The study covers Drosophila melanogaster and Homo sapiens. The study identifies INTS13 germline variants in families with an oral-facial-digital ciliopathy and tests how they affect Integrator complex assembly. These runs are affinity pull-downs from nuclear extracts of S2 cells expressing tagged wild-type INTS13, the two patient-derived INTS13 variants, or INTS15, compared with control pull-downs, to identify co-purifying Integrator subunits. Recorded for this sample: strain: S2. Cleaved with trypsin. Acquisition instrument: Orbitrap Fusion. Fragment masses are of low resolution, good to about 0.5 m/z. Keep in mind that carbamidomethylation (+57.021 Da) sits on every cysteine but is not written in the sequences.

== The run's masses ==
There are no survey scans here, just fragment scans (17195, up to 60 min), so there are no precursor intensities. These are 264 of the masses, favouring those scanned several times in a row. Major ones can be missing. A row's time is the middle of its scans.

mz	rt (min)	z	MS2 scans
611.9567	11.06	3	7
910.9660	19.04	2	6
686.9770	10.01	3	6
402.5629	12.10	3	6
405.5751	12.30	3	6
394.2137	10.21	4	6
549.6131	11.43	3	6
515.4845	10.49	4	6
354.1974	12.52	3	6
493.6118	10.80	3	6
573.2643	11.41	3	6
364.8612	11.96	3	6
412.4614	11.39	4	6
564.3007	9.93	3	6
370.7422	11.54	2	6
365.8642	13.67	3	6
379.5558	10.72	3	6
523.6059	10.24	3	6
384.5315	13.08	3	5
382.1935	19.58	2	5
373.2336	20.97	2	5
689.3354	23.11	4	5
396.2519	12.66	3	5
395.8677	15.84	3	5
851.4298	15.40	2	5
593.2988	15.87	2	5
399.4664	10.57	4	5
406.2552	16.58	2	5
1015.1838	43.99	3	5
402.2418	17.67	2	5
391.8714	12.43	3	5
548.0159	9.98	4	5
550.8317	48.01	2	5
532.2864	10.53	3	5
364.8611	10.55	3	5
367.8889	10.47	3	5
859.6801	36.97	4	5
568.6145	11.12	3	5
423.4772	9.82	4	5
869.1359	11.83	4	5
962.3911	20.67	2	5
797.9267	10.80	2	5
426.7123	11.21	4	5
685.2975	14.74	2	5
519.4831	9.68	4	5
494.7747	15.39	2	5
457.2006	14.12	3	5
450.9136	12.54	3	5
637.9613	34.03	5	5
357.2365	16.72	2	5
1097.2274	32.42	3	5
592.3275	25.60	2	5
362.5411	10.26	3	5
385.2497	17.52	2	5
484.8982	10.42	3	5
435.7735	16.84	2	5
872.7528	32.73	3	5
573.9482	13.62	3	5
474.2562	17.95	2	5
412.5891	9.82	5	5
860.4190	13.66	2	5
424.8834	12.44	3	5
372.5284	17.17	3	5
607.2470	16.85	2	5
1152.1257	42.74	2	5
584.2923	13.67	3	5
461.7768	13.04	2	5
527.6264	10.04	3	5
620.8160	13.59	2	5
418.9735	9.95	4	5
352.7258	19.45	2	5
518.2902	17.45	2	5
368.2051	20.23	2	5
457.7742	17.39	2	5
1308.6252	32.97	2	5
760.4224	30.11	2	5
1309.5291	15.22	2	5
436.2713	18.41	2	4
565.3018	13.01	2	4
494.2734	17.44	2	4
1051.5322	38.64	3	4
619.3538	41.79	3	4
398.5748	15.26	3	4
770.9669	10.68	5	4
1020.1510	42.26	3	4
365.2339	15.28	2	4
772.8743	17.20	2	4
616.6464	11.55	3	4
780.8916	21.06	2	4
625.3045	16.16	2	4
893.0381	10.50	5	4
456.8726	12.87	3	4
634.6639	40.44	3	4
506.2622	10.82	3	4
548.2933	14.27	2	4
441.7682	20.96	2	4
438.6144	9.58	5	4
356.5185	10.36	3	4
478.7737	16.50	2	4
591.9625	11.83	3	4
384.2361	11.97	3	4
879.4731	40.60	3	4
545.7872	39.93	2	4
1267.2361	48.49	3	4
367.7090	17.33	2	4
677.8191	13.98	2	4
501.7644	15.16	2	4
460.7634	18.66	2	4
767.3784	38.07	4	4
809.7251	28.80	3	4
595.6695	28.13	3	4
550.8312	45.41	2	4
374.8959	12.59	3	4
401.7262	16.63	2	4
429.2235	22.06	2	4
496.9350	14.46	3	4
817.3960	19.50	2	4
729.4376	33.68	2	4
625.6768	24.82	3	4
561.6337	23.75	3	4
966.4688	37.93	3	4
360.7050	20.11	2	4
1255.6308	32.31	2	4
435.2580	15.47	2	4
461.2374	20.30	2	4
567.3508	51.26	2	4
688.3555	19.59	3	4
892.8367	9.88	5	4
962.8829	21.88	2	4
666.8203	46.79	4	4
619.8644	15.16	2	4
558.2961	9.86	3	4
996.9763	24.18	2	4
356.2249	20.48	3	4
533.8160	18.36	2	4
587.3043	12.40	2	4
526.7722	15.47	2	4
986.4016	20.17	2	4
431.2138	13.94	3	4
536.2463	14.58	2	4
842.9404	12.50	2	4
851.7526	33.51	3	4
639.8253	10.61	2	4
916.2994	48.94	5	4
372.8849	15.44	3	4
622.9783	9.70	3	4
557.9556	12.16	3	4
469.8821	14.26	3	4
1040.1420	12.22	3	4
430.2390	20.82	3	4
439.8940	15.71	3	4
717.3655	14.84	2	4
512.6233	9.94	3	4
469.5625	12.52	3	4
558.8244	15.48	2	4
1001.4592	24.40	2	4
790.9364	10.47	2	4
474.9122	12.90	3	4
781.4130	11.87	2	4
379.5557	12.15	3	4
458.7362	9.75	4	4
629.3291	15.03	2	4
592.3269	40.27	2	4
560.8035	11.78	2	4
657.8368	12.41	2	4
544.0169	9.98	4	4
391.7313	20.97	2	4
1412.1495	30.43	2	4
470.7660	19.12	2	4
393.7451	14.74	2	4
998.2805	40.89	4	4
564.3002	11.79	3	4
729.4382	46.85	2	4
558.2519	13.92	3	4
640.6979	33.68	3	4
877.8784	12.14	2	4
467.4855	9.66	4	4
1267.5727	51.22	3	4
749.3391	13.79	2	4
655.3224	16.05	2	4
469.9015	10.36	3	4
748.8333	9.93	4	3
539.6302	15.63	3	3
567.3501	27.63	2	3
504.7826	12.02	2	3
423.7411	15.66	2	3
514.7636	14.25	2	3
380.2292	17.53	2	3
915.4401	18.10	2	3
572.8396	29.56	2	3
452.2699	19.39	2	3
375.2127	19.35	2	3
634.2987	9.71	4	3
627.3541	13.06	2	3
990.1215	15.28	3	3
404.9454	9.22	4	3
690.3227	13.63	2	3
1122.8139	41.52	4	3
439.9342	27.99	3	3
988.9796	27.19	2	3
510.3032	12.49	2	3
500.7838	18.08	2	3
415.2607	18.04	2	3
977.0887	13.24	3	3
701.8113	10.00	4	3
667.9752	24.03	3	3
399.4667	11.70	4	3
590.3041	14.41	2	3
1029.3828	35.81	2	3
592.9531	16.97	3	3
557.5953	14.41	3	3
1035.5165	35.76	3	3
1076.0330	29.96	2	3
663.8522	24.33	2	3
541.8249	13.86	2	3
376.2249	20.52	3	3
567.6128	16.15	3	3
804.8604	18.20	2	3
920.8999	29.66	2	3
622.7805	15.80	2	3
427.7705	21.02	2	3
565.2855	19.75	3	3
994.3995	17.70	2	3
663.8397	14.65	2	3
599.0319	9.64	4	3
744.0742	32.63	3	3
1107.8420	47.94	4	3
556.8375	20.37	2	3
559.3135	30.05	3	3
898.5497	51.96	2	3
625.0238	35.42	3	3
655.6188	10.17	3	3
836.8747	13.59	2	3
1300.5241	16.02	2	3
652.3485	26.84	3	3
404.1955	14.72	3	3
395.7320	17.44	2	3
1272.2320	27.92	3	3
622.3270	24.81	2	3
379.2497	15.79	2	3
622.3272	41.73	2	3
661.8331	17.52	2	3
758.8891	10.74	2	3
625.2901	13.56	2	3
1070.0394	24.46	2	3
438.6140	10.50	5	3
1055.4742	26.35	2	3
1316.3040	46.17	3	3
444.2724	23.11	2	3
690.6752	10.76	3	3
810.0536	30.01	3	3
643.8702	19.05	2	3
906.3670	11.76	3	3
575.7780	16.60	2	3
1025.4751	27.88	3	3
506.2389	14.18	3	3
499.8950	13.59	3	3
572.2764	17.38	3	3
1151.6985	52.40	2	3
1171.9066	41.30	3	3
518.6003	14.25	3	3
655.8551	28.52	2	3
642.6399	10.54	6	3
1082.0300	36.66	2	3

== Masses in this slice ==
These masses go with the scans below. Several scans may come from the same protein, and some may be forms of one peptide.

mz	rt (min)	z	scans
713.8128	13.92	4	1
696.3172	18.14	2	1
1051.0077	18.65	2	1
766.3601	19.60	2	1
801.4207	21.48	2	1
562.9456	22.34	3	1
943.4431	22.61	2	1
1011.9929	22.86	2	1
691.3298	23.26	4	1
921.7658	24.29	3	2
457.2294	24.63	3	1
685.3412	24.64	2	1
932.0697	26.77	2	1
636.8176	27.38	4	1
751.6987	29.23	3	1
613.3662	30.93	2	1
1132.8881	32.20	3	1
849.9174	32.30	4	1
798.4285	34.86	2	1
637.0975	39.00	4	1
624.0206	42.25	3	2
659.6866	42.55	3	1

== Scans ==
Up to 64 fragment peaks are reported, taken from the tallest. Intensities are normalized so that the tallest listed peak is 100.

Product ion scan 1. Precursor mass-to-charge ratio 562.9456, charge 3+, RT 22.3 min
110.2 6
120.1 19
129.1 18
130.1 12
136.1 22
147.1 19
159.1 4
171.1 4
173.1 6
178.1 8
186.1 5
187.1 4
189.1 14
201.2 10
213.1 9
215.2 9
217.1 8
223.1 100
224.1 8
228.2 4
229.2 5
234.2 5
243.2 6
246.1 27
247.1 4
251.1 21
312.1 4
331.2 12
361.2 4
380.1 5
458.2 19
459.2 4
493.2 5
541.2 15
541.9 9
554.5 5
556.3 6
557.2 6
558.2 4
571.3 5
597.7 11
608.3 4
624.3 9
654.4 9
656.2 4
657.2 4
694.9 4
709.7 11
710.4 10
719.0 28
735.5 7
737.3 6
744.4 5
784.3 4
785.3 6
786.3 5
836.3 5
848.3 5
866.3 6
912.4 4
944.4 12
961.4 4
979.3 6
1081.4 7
Top hit: SYEILHDEELPDVK (near certain, 99%)
From: Coilin (coil, A1Z7A8)
Interpreted peaks: y1-H2O (129.1), imm. Y (136.1), y1 (147.1), a2 (223.1), y2-H2O (228.2), y2-NH3 (229.2), y2 (246.1), b2 (251.1), y3 (361.2), b3 (380.1), y4 (458.2), y4 isotope (459.2), b4 (493.2), y9++ (541.2), y5 (571.3), y10++ (597.7), y11++ (654.4), y12++ (719.0), y8 (944.4), y9 (1081.4)

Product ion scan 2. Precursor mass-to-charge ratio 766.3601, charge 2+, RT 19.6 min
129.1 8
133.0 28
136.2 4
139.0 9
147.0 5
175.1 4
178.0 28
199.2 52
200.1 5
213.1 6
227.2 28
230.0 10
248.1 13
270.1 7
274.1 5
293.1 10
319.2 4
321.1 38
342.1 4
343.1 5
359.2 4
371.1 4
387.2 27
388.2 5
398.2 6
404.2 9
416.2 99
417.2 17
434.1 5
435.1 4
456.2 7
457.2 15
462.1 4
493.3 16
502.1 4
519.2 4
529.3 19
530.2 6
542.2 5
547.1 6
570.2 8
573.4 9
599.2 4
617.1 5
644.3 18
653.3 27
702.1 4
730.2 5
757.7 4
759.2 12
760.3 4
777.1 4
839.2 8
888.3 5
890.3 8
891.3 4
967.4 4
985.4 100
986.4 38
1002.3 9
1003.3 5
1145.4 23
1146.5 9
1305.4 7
Top hit: LICCPEDDIPATK (near certain, 99%)
From: LD20423p (Dmel\CG9641, Q9VQJ6)
Interpreted peaks: y1-H2O (129.1), y1 (147.0), a2 (199.2), b2 (227.2), y2-H2O (230.0), y2 (248.1), y3 (319.2), a3 (359.2), y7-H2O++ (371.1), b3 (387.2), b3 isotope (388.2), y4-H2O (398.2), y4 (416.2), y4 isotope (417.2), y9++ (493.3), a4 (519.2), y5 (529.3), y5 isotope (530.2), b4 (547.1), y10++ (573.4), y6 or b5 (644.3), y11++ (653.3), y7 (759.2), y7 isotope (760.3), y9-H2O (967.4), y9 (985.4), y9 isotope (986.4), b8 (1003.3), y10 (1145.4), y10 isotope (1146.5), y11 (1305.4)

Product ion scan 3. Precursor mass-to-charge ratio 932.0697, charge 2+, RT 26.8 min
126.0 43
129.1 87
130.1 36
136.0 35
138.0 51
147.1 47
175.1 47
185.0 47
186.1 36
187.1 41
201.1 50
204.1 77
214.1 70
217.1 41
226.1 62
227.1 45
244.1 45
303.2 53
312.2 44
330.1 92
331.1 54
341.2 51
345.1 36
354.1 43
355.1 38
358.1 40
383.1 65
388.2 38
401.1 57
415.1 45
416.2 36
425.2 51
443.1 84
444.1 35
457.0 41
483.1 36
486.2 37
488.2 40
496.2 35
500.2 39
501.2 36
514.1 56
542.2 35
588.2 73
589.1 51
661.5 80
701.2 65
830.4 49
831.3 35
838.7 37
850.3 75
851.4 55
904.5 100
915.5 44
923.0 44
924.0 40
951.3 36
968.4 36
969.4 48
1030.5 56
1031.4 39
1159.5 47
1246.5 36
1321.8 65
Top hit: ESLLVPQKPIISAVGLAK (very likely, 90%)
From: Gamma-tubulin complex component 2 homolog (Grip84, Q9XYP7)
Interpreted peaks: y1-H2O (129.1), y1 (147.1), b2 (217.1), b3-H2O (312.2), b3 (330.1), y4 (388.2), b4-H2O (425.2), b4 (443.1), b5 (542.2), y13++ (661.5), precursor-H2O++ (923.0), y10 (968.4), y13 (1321.8)

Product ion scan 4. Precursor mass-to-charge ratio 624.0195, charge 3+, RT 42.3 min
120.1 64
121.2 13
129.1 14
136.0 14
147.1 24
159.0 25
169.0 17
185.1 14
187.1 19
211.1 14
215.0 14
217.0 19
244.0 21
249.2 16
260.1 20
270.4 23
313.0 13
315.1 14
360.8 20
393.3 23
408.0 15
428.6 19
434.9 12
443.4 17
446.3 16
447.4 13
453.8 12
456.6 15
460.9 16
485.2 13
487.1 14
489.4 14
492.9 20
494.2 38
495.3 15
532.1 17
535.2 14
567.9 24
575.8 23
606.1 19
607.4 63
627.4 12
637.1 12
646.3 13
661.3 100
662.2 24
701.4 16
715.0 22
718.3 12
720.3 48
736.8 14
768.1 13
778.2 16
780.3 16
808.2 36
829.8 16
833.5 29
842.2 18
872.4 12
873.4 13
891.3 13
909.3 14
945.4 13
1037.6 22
Top hit: RFDLEFTQLLISFLK (near certain, 99%)
From: Gamma-tubulin complex component 2 homolog (Grip84, Q9XYP7)
Interpreted peaks: imm. F (120.1), a1 or y1-H2O (129.1), y1 (147.1), y2 (260.1), y6++ (360.8), b7-H2O++ (446.3), y4 (494.2), y4 isotope (495.3), y9++ (532.1), b9++ (575.8), y5 (607.4), b5 (661.3), b5 isotope (662.2), y6 (720.3), a6 (780.3), b6 (808.2), y7 (833.5), b7 (909.3)

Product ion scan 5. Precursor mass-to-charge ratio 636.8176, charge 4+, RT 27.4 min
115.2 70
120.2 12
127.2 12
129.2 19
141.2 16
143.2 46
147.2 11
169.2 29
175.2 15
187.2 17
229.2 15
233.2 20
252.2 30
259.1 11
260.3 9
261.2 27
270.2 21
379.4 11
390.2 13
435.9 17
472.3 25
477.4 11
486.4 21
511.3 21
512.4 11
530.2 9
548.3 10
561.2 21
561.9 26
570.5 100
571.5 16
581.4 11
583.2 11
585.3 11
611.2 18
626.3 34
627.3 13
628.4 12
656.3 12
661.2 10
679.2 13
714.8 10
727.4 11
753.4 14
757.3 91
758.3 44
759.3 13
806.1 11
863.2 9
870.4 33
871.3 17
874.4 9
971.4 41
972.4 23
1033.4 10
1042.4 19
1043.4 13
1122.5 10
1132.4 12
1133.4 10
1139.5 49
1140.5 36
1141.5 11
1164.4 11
Top hit: AAMEEFAAIKDEVPATIMDNHLK (near certain, 99%)
From: Brahma associated protein 155 kDa (mor, Q9VF03)
Interpreted peaks: a2 (115.2), b2 (143.2), y1 (147.2), y6++ (379.4), y8++ (486.4), y4 (511.3), y10++ (570.5), y5 (626.3), y5 isotope (627.3), b6-H2O (661.2), b6 (679.2), y6 (757.3), y6 isotope (758.3), y14++ (806.1), y7 (870.4), y7 isotope (871.3), y8 (971.4), y8 isotope (972.4), y9 (1042.4), y9 isotope (1043.4), y10 (1139.5), y10 isotope (1140.5)

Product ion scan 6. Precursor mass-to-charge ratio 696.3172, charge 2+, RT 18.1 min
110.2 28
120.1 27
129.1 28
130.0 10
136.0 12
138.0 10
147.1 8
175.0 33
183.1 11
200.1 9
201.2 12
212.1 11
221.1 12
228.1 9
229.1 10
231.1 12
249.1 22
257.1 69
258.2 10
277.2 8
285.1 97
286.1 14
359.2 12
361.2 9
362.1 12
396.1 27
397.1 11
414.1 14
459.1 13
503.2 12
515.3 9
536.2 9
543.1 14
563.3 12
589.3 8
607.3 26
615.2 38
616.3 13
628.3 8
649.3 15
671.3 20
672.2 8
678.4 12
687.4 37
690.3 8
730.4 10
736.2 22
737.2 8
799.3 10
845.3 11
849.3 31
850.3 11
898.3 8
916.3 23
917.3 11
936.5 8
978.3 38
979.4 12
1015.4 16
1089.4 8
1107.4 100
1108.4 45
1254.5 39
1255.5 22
Top hit: HFEELEATMER (near certain, 99%)
From: Brahma associated protein 155 kDa (mor, Q9VF03)
Interpreted peaks: imm. F (120.1), y1 (175.0), a2 (257.1), b2 (285.1), b3-H2O (396.1), b3 (414.1), y4 (536.2), b4 (543.1), y5-H2O (589.3), y5 (607.3), precursor-H2O++ (687.4), y6 (736.2), y6 isotope (737.2), y7 (849.3), y7 isotope (850.3), y8 (978.3), y8 isotope (979.4), y9-H2O (1089.4), y9 (1107.4), y9 isotope (1108.4), y10 (1254.5), y10 isotope (1255.5)

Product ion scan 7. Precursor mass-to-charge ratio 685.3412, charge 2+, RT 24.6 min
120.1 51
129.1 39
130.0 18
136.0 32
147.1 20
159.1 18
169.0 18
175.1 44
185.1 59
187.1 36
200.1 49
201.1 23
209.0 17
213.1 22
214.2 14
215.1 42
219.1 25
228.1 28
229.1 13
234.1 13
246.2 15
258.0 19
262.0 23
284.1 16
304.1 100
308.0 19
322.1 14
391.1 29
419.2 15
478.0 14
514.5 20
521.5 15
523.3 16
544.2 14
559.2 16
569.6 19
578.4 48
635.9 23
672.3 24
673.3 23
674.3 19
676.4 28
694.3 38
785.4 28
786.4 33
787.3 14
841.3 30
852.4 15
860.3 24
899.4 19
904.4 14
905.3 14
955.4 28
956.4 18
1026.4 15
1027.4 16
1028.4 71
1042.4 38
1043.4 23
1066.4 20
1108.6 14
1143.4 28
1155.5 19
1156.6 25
Top hit: VDLSNFFKDER (near certain, 99%)
From: Coilin (coil, A1Z7A8)
Interpreted peaks: imm. F (120.1), y1 (175.1), a2 (187.1), b2 (215.1), y2 (304.1), y3 (419.2), y9++ (578.4), y10++ (635.9), y5 (694.3), y6 (841.3), y7 (955.4), y7 isotope (956.4), y8 (1042.4), y8 isotope (1043.4), b9 (1066.4), y9 (1155.5)

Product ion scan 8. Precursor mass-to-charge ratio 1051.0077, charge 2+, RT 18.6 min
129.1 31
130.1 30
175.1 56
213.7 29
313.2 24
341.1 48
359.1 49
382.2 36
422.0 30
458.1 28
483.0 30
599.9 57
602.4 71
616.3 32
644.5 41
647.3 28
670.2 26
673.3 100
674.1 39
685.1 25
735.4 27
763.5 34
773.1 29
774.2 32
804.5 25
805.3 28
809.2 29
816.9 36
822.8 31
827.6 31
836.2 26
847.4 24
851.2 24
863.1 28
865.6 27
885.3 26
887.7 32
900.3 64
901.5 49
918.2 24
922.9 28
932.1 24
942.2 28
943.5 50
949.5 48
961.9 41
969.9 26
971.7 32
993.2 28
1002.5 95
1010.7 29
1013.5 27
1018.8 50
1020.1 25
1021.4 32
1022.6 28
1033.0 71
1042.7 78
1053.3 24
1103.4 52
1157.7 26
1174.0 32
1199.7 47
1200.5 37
Top hit: SKNQNNSEWINIAENPSR (near certain, 99%)
From: Coilin (coil, A1Z7A8)
Interpreted peaks: y1 (175.1), b3-NH3 (313.2), y3 (359.1), b4 (458.1), y5 (602.4), y6 (673.3), y6 isotope (674.1), b7 (773.1), b8-NH3 (885.3), y8 (900.3), y16++ (943.5), y9 (1013.5), y10 (1199.7), y10 isotope (1200.5)

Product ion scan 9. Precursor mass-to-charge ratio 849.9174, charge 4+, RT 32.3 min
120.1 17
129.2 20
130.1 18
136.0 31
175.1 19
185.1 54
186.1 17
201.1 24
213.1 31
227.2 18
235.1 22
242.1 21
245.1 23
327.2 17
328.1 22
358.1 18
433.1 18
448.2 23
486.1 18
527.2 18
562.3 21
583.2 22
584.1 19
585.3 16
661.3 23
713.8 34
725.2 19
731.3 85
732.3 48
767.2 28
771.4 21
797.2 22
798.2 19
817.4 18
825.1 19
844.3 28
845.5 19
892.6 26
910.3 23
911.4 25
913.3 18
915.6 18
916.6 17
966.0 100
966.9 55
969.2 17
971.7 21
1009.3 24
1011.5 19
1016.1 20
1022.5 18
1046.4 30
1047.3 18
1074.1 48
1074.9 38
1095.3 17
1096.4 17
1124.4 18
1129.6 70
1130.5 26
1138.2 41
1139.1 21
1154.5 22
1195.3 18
Top hit: VIDYAYANVIQSEPEYHPVLFSEASWNVR (near certain, 99%)
From: Brahma associated protein 55kD (Bap55, Q7K012)
Interpreted peaks: imm. F (120.1), imm. Y (136.0), y1 (175.1), a2 (185.1), b2 (213.1), b3 (328.1), b5 (562.3), y5 (661.3), b6 (725.2), y6 (732.3), y13++ (771.4), b8 (910.3), y16++ (966.0), b9 (1009.3), y18++ (1074.1), b19++ or y9 (1095.3), y19++ (1138.2)

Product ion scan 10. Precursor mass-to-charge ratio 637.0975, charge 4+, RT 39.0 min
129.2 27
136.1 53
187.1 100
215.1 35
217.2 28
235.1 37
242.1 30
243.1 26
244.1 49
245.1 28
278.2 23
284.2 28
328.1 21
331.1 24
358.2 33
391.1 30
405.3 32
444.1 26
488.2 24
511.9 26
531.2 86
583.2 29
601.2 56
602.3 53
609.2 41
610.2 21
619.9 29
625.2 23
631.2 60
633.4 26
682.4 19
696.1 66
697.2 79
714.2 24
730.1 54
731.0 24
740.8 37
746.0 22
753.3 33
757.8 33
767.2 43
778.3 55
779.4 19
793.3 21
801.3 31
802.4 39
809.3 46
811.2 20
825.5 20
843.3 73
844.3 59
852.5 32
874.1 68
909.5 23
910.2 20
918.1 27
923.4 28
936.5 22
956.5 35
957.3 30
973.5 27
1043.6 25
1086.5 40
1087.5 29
Top hit: KDPFILEILQYVYNISPEVHK (near certain, 99%)
From: V-type proton ATPase subunit G (Vha13, Q9XZH6)
Interpreted peaks: imm. Y (136.1), b2 (244.1), y2 (284.2), y7++ (405.3), b4 (488.2), b5-H2O (583.2), b5 (601.2), y5 (609.2), y5 isotope (610.2), y6 (696.1), b6 (714.2), y7 (809.3), b7-H2O (825.5), b7 (843.3), y8 (923.4), b8 (956.5), y9 (1086.5), y9 isotope (1087.5)

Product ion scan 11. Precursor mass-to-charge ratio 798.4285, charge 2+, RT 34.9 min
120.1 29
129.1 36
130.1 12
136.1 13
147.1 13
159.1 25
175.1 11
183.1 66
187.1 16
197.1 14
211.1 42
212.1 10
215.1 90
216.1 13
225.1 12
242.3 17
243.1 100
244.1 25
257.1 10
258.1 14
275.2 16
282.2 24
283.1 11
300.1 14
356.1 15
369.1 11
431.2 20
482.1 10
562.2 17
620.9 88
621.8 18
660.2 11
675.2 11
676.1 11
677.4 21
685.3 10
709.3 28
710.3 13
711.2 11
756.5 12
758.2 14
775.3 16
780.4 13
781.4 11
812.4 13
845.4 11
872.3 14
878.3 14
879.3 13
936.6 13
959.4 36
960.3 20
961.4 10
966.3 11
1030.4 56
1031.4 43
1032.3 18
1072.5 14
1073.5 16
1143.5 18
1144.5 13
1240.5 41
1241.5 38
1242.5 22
Top hit: EILPLASYFMGVQK (near certain, 99%)
From: Gamma-tubulin complex component 2 homolog (Grip84, Q9XYP7)
Interpreted peaks: imm. F (120.1), y1-H2O (129.1), imm. Y (136.1), y1 (147.1), a2 (215.1), b2-H2O (225.1), b2 (243.1), y2-H2O (257.1), y2-NH3 (258.1), y2 (275.2), b3 (356.1), y4 (431.2), y5 (562.2), y11++ (620.9), y12++ (677.4), y6 (709.3), y6 isotope (710.3), y7 (872.3), y8 (959.4), y8 isotope (960.3), y9 (1030.4), y9 isotope (1031.4), y10 (1143.5), y10 isotope (1144.5), y11 (1240.5), y11 isotope (1241.5)

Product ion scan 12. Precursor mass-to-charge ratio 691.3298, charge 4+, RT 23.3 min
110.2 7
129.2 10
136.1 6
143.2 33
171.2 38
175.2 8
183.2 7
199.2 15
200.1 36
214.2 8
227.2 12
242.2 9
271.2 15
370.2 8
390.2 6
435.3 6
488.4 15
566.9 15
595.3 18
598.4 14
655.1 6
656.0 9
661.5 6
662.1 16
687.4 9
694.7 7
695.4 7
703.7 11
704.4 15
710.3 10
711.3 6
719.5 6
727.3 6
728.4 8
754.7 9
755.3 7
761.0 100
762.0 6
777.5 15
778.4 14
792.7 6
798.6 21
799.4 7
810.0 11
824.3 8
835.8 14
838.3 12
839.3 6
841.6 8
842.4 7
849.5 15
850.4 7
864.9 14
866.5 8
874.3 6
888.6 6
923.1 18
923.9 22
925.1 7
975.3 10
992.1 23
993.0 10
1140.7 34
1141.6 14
Top hit: VAAQIPTVHYEFPNGYHQDFGSER (near certain, 99%)
From: Brahma associated protein 55kD (Bap55, Q7K012)
Interpreted peaks: imm. H (110.2), imm. Y (136.1), a2 (143.2), b2 (171.2), y1 (175.2), a3 (214.2), b3 (242.2), b4 (370.2), y8++ (488.4), y5 (595.3), y10++ (598.4), y12++ (703.7), y6 (710.3), y6 isotope (711.3), b13++ (727.3), y18+++ (728.4), y19+++ (761.0), y13++ (777.5), y20+++ (798.6), y7 (838.3), y7 isotope (839.3), y22+++ (864.9), y23+++ (888.6), y8 (975.3), y16++ (992.1), y19++ (1140.7)

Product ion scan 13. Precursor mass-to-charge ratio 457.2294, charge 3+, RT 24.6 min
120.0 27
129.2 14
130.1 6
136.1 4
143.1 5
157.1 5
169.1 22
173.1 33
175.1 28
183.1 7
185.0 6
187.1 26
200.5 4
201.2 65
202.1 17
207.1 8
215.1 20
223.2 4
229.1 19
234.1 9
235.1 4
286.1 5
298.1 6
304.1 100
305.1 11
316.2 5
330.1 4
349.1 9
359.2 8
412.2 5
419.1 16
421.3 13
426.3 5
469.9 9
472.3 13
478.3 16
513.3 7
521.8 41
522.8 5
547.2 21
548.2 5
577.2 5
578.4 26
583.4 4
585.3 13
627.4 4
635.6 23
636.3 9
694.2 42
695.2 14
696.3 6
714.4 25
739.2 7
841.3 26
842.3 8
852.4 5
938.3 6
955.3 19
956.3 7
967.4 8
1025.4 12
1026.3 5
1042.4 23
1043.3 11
Same neutral mass as scan 7, in a different charge state and at about the same time. Recurring here: that scan's y2, y3, y5, y6, y7, y8, y9++ and y10++.
Top hit: VDLSNFFKDER (near certain, 99%)
From: Coilin (coil, A1Z7A8)
Interpreted peaks: imm. F (120.0), y1-H2O (157.1), y1 (175.1), a2 (187.1), b2 (215.1), y2-H2O (286.1), y2 (304.1), y3 (419.1), y6++ (421.3), y7++ (478.3), y8++ (521.8), y4 (547.2), y4 isotope (548.2), y9++ (578.4), y10++ (635.6), y5 (694.2), y5 isotope (695.2), y6 (841.3), y6 isotope (842.3), y7-NH3 (938.3), y7 (955.3), y7 isotope (956.3), y8-NH3 (1025.4), y8-NH3 isotope (1026.3), y8 (1042.4), y8 isotope (1043.3)

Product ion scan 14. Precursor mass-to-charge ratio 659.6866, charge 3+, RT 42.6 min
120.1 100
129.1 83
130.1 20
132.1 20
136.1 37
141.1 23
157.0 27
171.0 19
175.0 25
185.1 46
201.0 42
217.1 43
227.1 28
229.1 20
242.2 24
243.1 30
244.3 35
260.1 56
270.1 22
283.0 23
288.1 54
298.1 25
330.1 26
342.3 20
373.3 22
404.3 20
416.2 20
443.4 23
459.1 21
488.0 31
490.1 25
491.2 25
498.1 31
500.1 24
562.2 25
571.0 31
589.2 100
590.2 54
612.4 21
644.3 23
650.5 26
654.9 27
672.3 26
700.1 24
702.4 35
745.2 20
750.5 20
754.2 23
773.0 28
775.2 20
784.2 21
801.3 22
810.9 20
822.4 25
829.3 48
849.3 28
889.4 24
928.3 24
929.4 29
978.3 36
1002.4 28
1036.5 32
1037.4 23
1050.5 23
Top hit: LASEDALEVAEFLSELKI (near certain, 99%)
From: eEF1A lysine and N-terminal methyltransferase homolog (CG2614, Q9VIK9)
Interpreted peaks: imm. F (120.1), y1 (132.1), a2 (157.0), b2 (185.1), y2-NH3 (243.1), a3 (244.3), y2 (260.1), y3 (373.3), b10-H2O++ (491.2), b5-H2O (498.1), b10++ (500.1), y5 (589.2), a7 (672.3), b7 (700.1), y6 (702.4), a8 (801.3), b8 (829.3), y7 (849.3), b9 (928.3), y8 (978.3)

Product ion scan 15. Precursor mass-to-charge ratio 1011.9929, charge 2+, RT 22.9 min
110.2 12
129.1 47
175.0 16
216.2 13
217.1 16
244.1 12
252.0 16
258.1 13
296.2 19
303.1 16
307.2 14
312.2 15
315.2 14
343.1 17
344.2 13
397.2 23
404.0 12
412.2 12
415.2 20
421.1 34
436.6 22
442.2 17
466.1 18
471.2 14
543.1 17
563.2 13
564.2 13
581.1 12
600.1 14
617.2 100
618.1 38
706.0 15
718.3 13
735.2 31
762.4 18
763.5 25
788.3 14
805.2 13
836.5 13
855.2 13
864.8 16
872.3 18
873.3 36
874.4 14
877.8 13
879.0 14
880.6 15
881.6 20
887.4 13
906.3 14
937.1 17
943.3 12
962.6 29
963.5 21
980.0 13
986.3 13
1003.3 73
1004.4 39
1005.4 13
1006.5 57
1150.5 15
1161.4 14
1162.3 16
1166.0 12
Top hit: LSLTQSQDFPTSTPVNCK (near certain, 99%)
From: Gamma-tubulin complex component 2 homolog (Grip84, Q9XYP7)
Interpreted peaks: y1-H2O (129.1), b4-H2O (397.2), y3-NH3 (404.0), b4 (415.2), y3 (421.1), b5 (543.1), y5-NH3 (600.1), y5 (617.2), y5 isotope (618.1), y6 (718.3), y7 (805.2), y15++ or b8-H2O (855.2), b8 (873.3), b8 isotope (874.4), y8 (906.3), y9 (1003.3), y9 isotope (1004.4), y10 (1150.5)

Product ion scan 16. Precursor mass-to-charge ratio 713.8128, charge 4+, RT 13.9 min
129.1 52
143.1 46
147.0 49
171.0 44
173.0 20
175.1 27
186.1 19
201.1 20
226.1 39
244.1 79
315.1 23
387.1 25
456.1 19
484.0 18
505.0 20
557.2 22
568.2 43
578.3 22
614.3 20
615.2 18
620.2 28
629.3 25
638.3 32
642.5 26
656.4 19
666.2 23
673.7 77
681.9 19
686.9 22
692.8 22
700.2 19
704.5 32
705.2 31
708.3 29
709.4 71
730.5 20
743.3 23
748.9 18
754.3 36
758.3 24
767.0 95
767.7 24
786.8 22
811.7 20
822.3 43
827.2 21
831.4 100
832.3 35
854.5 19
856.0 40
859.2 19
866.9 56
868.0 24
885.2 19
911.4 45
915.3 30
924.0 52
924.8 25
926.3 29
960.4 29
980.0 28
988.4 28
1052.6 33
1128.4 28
Top hit: SSSATADEGAENAEDAAEDAGEKEGAGGKK (near certain, 99%)
From: Regulatory protein zeste (Dmel\CG3548, Q9W140)
Interpreted peaks: y1-H2O (129.1), y1 (147.0), b2 (175.1), b4-H2O or y3-NH3 (315.1), b7 (620.2), y7-NH3 (629.3), y13++ (638.3), y16++ (767.0), y17++ (831.4), y18++ (866.9), b19++ (911.4), y19++ (924.0), y10 (960.4), b11-H2O or y20++ (988.4), y22++ (1052.6)

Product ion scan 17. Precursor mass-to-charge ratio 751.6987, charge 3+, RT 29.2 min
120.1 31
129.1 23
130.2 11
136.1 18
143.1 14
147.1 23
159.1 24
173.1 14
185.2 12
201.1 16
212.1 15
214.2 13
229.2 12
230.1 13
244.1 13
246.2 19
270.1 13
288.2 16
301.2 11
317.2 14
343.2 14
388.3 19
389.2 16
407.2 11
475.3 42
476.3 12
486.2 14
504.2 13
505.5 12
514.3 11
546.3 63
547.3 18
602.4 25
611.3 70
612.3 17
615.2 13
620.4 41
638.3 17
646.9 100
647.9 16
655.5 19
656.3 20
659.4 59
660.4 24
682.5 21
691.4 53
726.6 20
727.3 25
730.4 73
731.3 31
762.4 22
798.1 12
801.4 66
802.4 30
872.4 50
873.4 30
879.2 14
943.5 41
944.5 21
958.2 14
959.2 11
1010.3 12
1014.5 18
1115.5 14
Top hit: EGTFSENNMQTAAAAALASAAVK (near certain, 99%)
From: Brahma associated protein 155 kDa (mor, Q9VF03)
Interpreted peaks: imm. F (120.1), y1 (147.1), a2 or y3++ (159.1), y2-NH3 (229.2), y2 (246.2), b3-H2O (270.1), b3 (288.2), y3 (317.2), y4 (388.3), a4 (407.2), y5 (475.3), y5 isotope (476.3), b5-H2O (504.2), y6 (546.3), y6 isotope (547.3), b11-H2O++ (611.3), b11++ (620.4), b12-H2O++ (646.9), y7 (659.4), y7 isotope (660.4), b13++ (691.4), b14++ (727.3), y8 (730.4), y8 isotope (731.3), b15++ (762.4), b16++ (798.1), y9 (801.4), y9 isotope (802.4), y10 (872.4), y10 isotope (873.4), b8 (879.2), y11 (943.5), y11 isotope (944.5), b9 (1010.3), y12 (1014.5), y13 (1115.5)

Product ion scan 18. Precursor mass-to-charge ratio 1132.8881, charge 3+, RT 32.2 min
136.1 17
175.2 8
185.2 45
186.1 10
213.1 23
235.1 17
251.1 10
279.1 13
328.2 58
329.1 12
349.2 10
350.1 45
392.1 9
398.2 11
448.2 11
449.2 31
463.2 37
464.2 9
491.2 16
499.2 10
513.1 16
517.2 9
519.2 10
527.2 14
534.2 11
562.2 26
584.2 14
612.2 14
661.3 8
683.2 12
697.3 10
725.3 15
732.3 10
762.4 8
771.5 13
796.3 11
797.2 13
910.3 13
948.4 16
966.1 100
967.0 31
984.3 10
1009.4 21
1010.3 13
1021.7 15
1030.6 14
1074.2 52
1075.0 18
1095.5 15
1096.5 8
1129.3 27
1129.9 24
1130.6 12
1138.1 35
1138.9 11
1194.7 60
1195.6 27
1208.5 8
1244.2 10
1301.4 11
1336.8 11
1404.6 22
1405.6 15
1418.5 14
Same neutral mass as scan 9, in a different charge state and at about the same time. Shared peaks include that scan's b9, y1, y5, y6, y13++, y16++, y18++ and y19++.
Top hit: VIDYAYANVIQSEPEYHPVLFSEASWNVR (near certain, 99%)
From: Brahma associated protein 55kD (Bap55, Q7K012)
Interpreted peaks: imm. Y (136.1), y1 (175.2), a2 (185.2), b2 (213.1), b3 (328.2), a4 (463.2), b4 (491.2), a5 (534.2), b5 (562.2), y15+++ (612.2), y5 (661.3), a6 (697.3), b6 (725.3), y6 (732.3), y13-H2O++ (762.4), y13++ (771.5), b7 (796.3), b8 (910.3), y8 (948.4), y16++ (966.1), b9 (1009.4), b9 isotope (1010.3), y17++ (1030.6), y18++ (1074.2), y9 (1095.5), y9 isotope (1096.5), y19++ (1138.1), y20++ (1194.7), y10 (1208.5), y21++ (1244.2), y22++ (1301.4), y23++ (1336.8), y12 (1404.6), y12 isotope (1405.6), y24++ (1418.5)

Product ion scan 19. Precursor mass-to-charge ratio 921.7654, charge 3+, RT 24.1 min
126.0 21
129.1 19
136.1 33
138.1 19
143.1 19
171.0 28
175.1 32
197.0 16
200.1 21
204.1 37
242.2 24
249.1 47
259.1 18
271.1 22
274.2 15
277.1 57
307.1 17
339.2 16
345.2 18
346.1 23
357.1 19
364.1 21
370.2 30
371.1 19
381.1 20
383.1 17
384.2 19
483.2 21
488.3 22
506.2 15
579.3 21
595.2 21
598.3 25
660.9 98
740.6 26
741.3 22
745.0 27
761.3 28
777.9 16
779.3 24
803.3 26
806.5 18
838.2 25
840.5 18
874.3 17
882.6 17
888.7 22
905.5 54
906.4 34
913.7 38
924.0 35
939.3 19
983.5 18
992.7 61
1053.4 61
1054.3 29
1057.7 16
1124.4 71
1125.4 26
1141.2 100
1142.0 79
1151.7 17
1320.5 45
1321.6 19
Compared with scan 12, the neutral mass is about 0.98 Da heavier. Recurring here: that scan's y1, y5, y7, y8++, y10++, y13++, y19++ and y19+++.
Top hit: VAAQIPTVHYEFPN(+0.98)GYHQDFGSER (very likely, 95%)
From: Brahma associated protein 55kD (Bap55, Q7K012)
Interpreted peaks: imm. Y (136.1), a2 (143.1), b2 (171.0), y1 (175.1), b3 (242.2), b4 (370.2), b5 (483.2), y8++ (488.3), y5 (595.2), y10++ (598.3), y19+++ (761.3), y13++ (777.9), y7 (838.2), y15++ (924.0), y16-H2O++ (983.5), y16++ (992.7), y19++ (1141.2)

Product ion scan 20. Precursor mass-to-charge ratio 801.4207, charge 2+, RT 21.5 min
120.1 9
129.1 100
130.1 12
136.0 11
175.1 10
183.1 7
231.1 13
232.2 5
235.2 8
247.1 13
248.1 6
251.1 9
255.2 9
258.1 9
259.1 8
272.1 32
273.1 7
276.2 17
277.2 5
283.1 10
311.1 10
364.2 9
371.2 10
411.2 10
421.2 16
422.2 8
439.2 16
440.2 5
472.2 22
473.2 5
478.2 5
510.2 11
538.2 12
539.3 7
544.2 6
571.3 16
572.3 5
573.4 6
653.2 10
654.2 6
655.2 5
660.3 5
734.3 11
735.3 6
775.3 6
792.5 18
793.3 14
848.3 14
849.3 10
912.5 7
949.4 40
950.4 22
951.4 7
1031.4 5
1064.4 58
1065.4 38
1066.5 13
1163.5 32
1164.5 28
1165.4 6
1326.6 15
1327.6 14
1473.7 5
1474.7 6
Top hit: KFYVDTNYVTVPR (near certain, 99%)
From: Brahma associated protein 55kD (Bap55, Q7K012)
Interpreted peaks: imm. F (120.1), imm. Y (136.0), y1 (175.1), y2-NH3 (255.2), b2-H2O (258.1), y2 (272.1), b2 (276.2), y3 (371.2), a3 (411.2), b3-H2O (421.2), b3 (439.2), b3 isotope (440.2), y4 (472.2), y4 isotope (473.2), a4 (510.2), b4 (538.2), y5 (571.3), y5 isotope (572.3), y10-H2O++ (573.4), b5 (653.2), y6 (734.3), y6 isotope (735.3), precursor-H2O++ (792.5), y7 (848.3), y7 isotope (849.3), y8 (949.4), y8 isotope (950.4), b8 (1031.4), y9 (1064.4), y9 isotope (1065.4), y10 (1163.5), y10 isotope (1164.5), y11 (1326.6), y11 isotope (1327.6), y12 (1473.7)

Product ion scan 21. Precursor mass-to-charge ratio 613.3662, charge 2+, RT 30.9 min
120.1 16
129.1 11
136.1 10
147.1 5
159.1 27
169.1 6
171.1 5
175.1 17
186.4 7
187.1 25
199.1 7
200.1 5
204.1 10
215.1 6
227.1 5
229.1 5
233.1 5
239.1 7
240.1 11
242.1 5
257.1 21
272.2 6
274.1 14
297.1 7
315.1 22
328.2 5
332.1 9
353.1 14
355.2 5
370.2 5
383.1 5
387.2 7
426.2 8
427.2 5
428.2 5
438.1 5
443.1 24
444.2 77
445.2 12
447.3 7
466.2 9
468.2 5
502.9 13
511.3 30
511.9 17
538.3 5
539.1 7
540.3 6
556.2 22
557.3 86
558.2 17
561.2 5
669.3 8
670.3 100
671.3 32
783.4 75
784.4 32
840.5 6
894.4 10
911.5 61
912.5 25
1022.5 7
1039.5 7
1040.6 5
Top hit: DAQQLIIGLVR (near certain, 99%)
From: Gamma-tubulin complex component 2 homolog (Grip84, Q9XYP7)
Interpreted peaks: a2 (159.1), b2-H2O (169.1), y1 (175.1), b2 (187.1), y2-NH3 (257.1), y2 (274.1), b3-H2O (297.1), b3 (315.1), y3-NH3 (370.2), y3 (387.2), b4 (443.1), y4 (444.2), y4 isotope (445.2), b5-H2O (538.3), b5-NH3 (539.1), b5 (556.2), y5 (557.3), y5 isotope (558.2), b6 (669.3), y6 (670.3), y6 isotope (671.3), y7 (783.4), y7 isotope (784.4), y8 (911.5), y8 isotope (912.5), y9-NH3 (1022.5), y9 (1039.5), y9 isotope (1040.6)

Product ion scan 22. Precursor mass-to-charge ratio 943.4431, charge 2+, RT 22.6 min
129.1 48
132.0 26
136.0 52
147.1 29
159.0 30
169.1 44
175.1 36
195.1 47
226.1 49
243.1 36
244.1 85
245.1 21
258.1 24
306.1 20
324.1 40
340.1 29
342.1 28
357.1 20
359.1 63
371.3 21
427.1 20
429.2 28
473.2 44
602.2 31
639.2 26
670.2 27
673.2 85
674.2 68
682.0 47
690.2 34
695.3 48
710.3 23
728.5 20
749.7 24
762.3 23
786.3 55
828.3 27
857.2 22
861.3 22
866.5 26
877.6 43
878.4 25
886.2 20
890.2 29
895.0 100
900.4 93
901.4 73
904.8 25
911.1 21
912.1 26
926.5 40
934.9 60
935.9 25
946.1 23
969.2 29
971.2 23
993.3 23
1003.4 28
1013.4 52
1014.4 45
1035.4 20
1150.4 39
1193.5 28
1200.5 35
Relative to scan 8, the neutral mass is about 215.13 Da lighter. Recurring here: that scan's y1, y3, y5, y6, y8 and y9. Moved by the same mass: scan 8's b4 to 243.1 (b2 here).
Top hit: NQNNSEWINIAENPSR (near certain, 99%)
From: Coilin (coil, A1Z7A8)
Interpreted peaks: imm. W (159.0), y1 (175.1), b2 (243.1), b3-NH3 (340.1), y3-NH3 (342.1), b3 (357.1), y3 (359.1), y4 (473.2), y5 (602.2), b6-NH3 (670.2), y6 (673.2), y7 (786.3), y8 (900.4), b8-NH3 (969.2), y9 (1013.4)

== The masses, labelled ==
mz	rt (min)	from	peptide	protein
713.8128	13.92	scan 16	SSSATADEGAENAEDAAEDAGEKEGAGGKK	Regulatory protein zeste (Q9W140)
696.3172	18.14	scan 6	HFEELEATMER	mor
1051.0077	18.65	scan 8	SKNQNNSEWINIAENPSR	coil
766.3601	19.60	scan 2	LICCPEDDIPATK	LD20423p (Q9VQJ6)
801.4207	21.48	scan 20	KFYVDTNYVTVPR	Bap55
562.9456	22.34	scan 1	SYEILHDEELPDVK	coil
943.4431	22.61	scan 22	NQNNSEWINIAENPSR	coil
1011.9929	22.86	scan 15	LSLTQSQDFPTSTPVNCK	Grip84
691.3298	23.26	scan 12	VAAQIPTVHYEFPNGYHQDFGSER	Bap55
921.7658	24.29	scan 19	VAAQIPTVHYEFPN(+0.98)GYHQDFGSER	Bap55
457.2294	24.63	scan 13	VDLSNFFKDER	coil
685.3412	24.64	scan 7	VDLSNFFKDER	coil
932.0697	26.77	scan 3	ESLLVPQKPIISAVGLAK	Grip84
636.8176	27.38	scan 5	AAMEEFAAIKDEVPATIMDNHLK	mor
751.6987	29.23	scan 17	EGTFSENNMQTAAAAALASAAVK	mor
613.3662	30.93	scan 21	DAQQLIIGLVR	Grip84
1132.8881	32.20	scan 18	VIDYAYANVIQSEPEYHPVLFSEASWNVR	Bap55
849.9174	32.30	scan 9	VIDYAYANVIQSEPEYHPVLFSEASWNVR	Bap55
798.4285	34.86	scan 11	EILPLASYFMGVQK	Grip84
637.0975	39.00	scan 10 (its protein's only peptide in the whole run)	KDPFILEILQYVYNISPEVHK	Vha13 (rests on one peptide)
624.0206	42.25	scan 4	RFDLEFTQLLISFLK	Grip84
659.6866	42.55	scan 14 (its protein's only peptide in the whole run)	LASEDALEVAEFLSELKI	CG2614 (rests on one peptide)

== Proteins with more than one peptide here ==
- Scans 1, 7, 8, 13 and 22: 4 peptides of Coilin (coil, A1Z7A8). These scans cover residues 8-18, 121-138 and 365-378 of its 634 residues.
- Scans 3, 4, 11, 15 and 21: 5 peptides of Gamma-tubulin complex component 2 homolog (Grip84, Q9XYP7). These scans cover residues 72-89, 214-231, 252-265, 359-369 and 797-811 of its 852 residues.
- Scans 5, 6 and 17: 3 peptides of Brahma associated protein 155 kDa (mor, Q9VF03). These scans cover residues 749-771, 938-960 and 993-1003 of its 1209 residues.
- Scans 9, 12, 18, 19 and 20: 3 peptides of Brahma associated protein 55kD (Bap55, Q7K012). These scans cover residues 72-84, 107-135 and 283-306 of its 425 residues.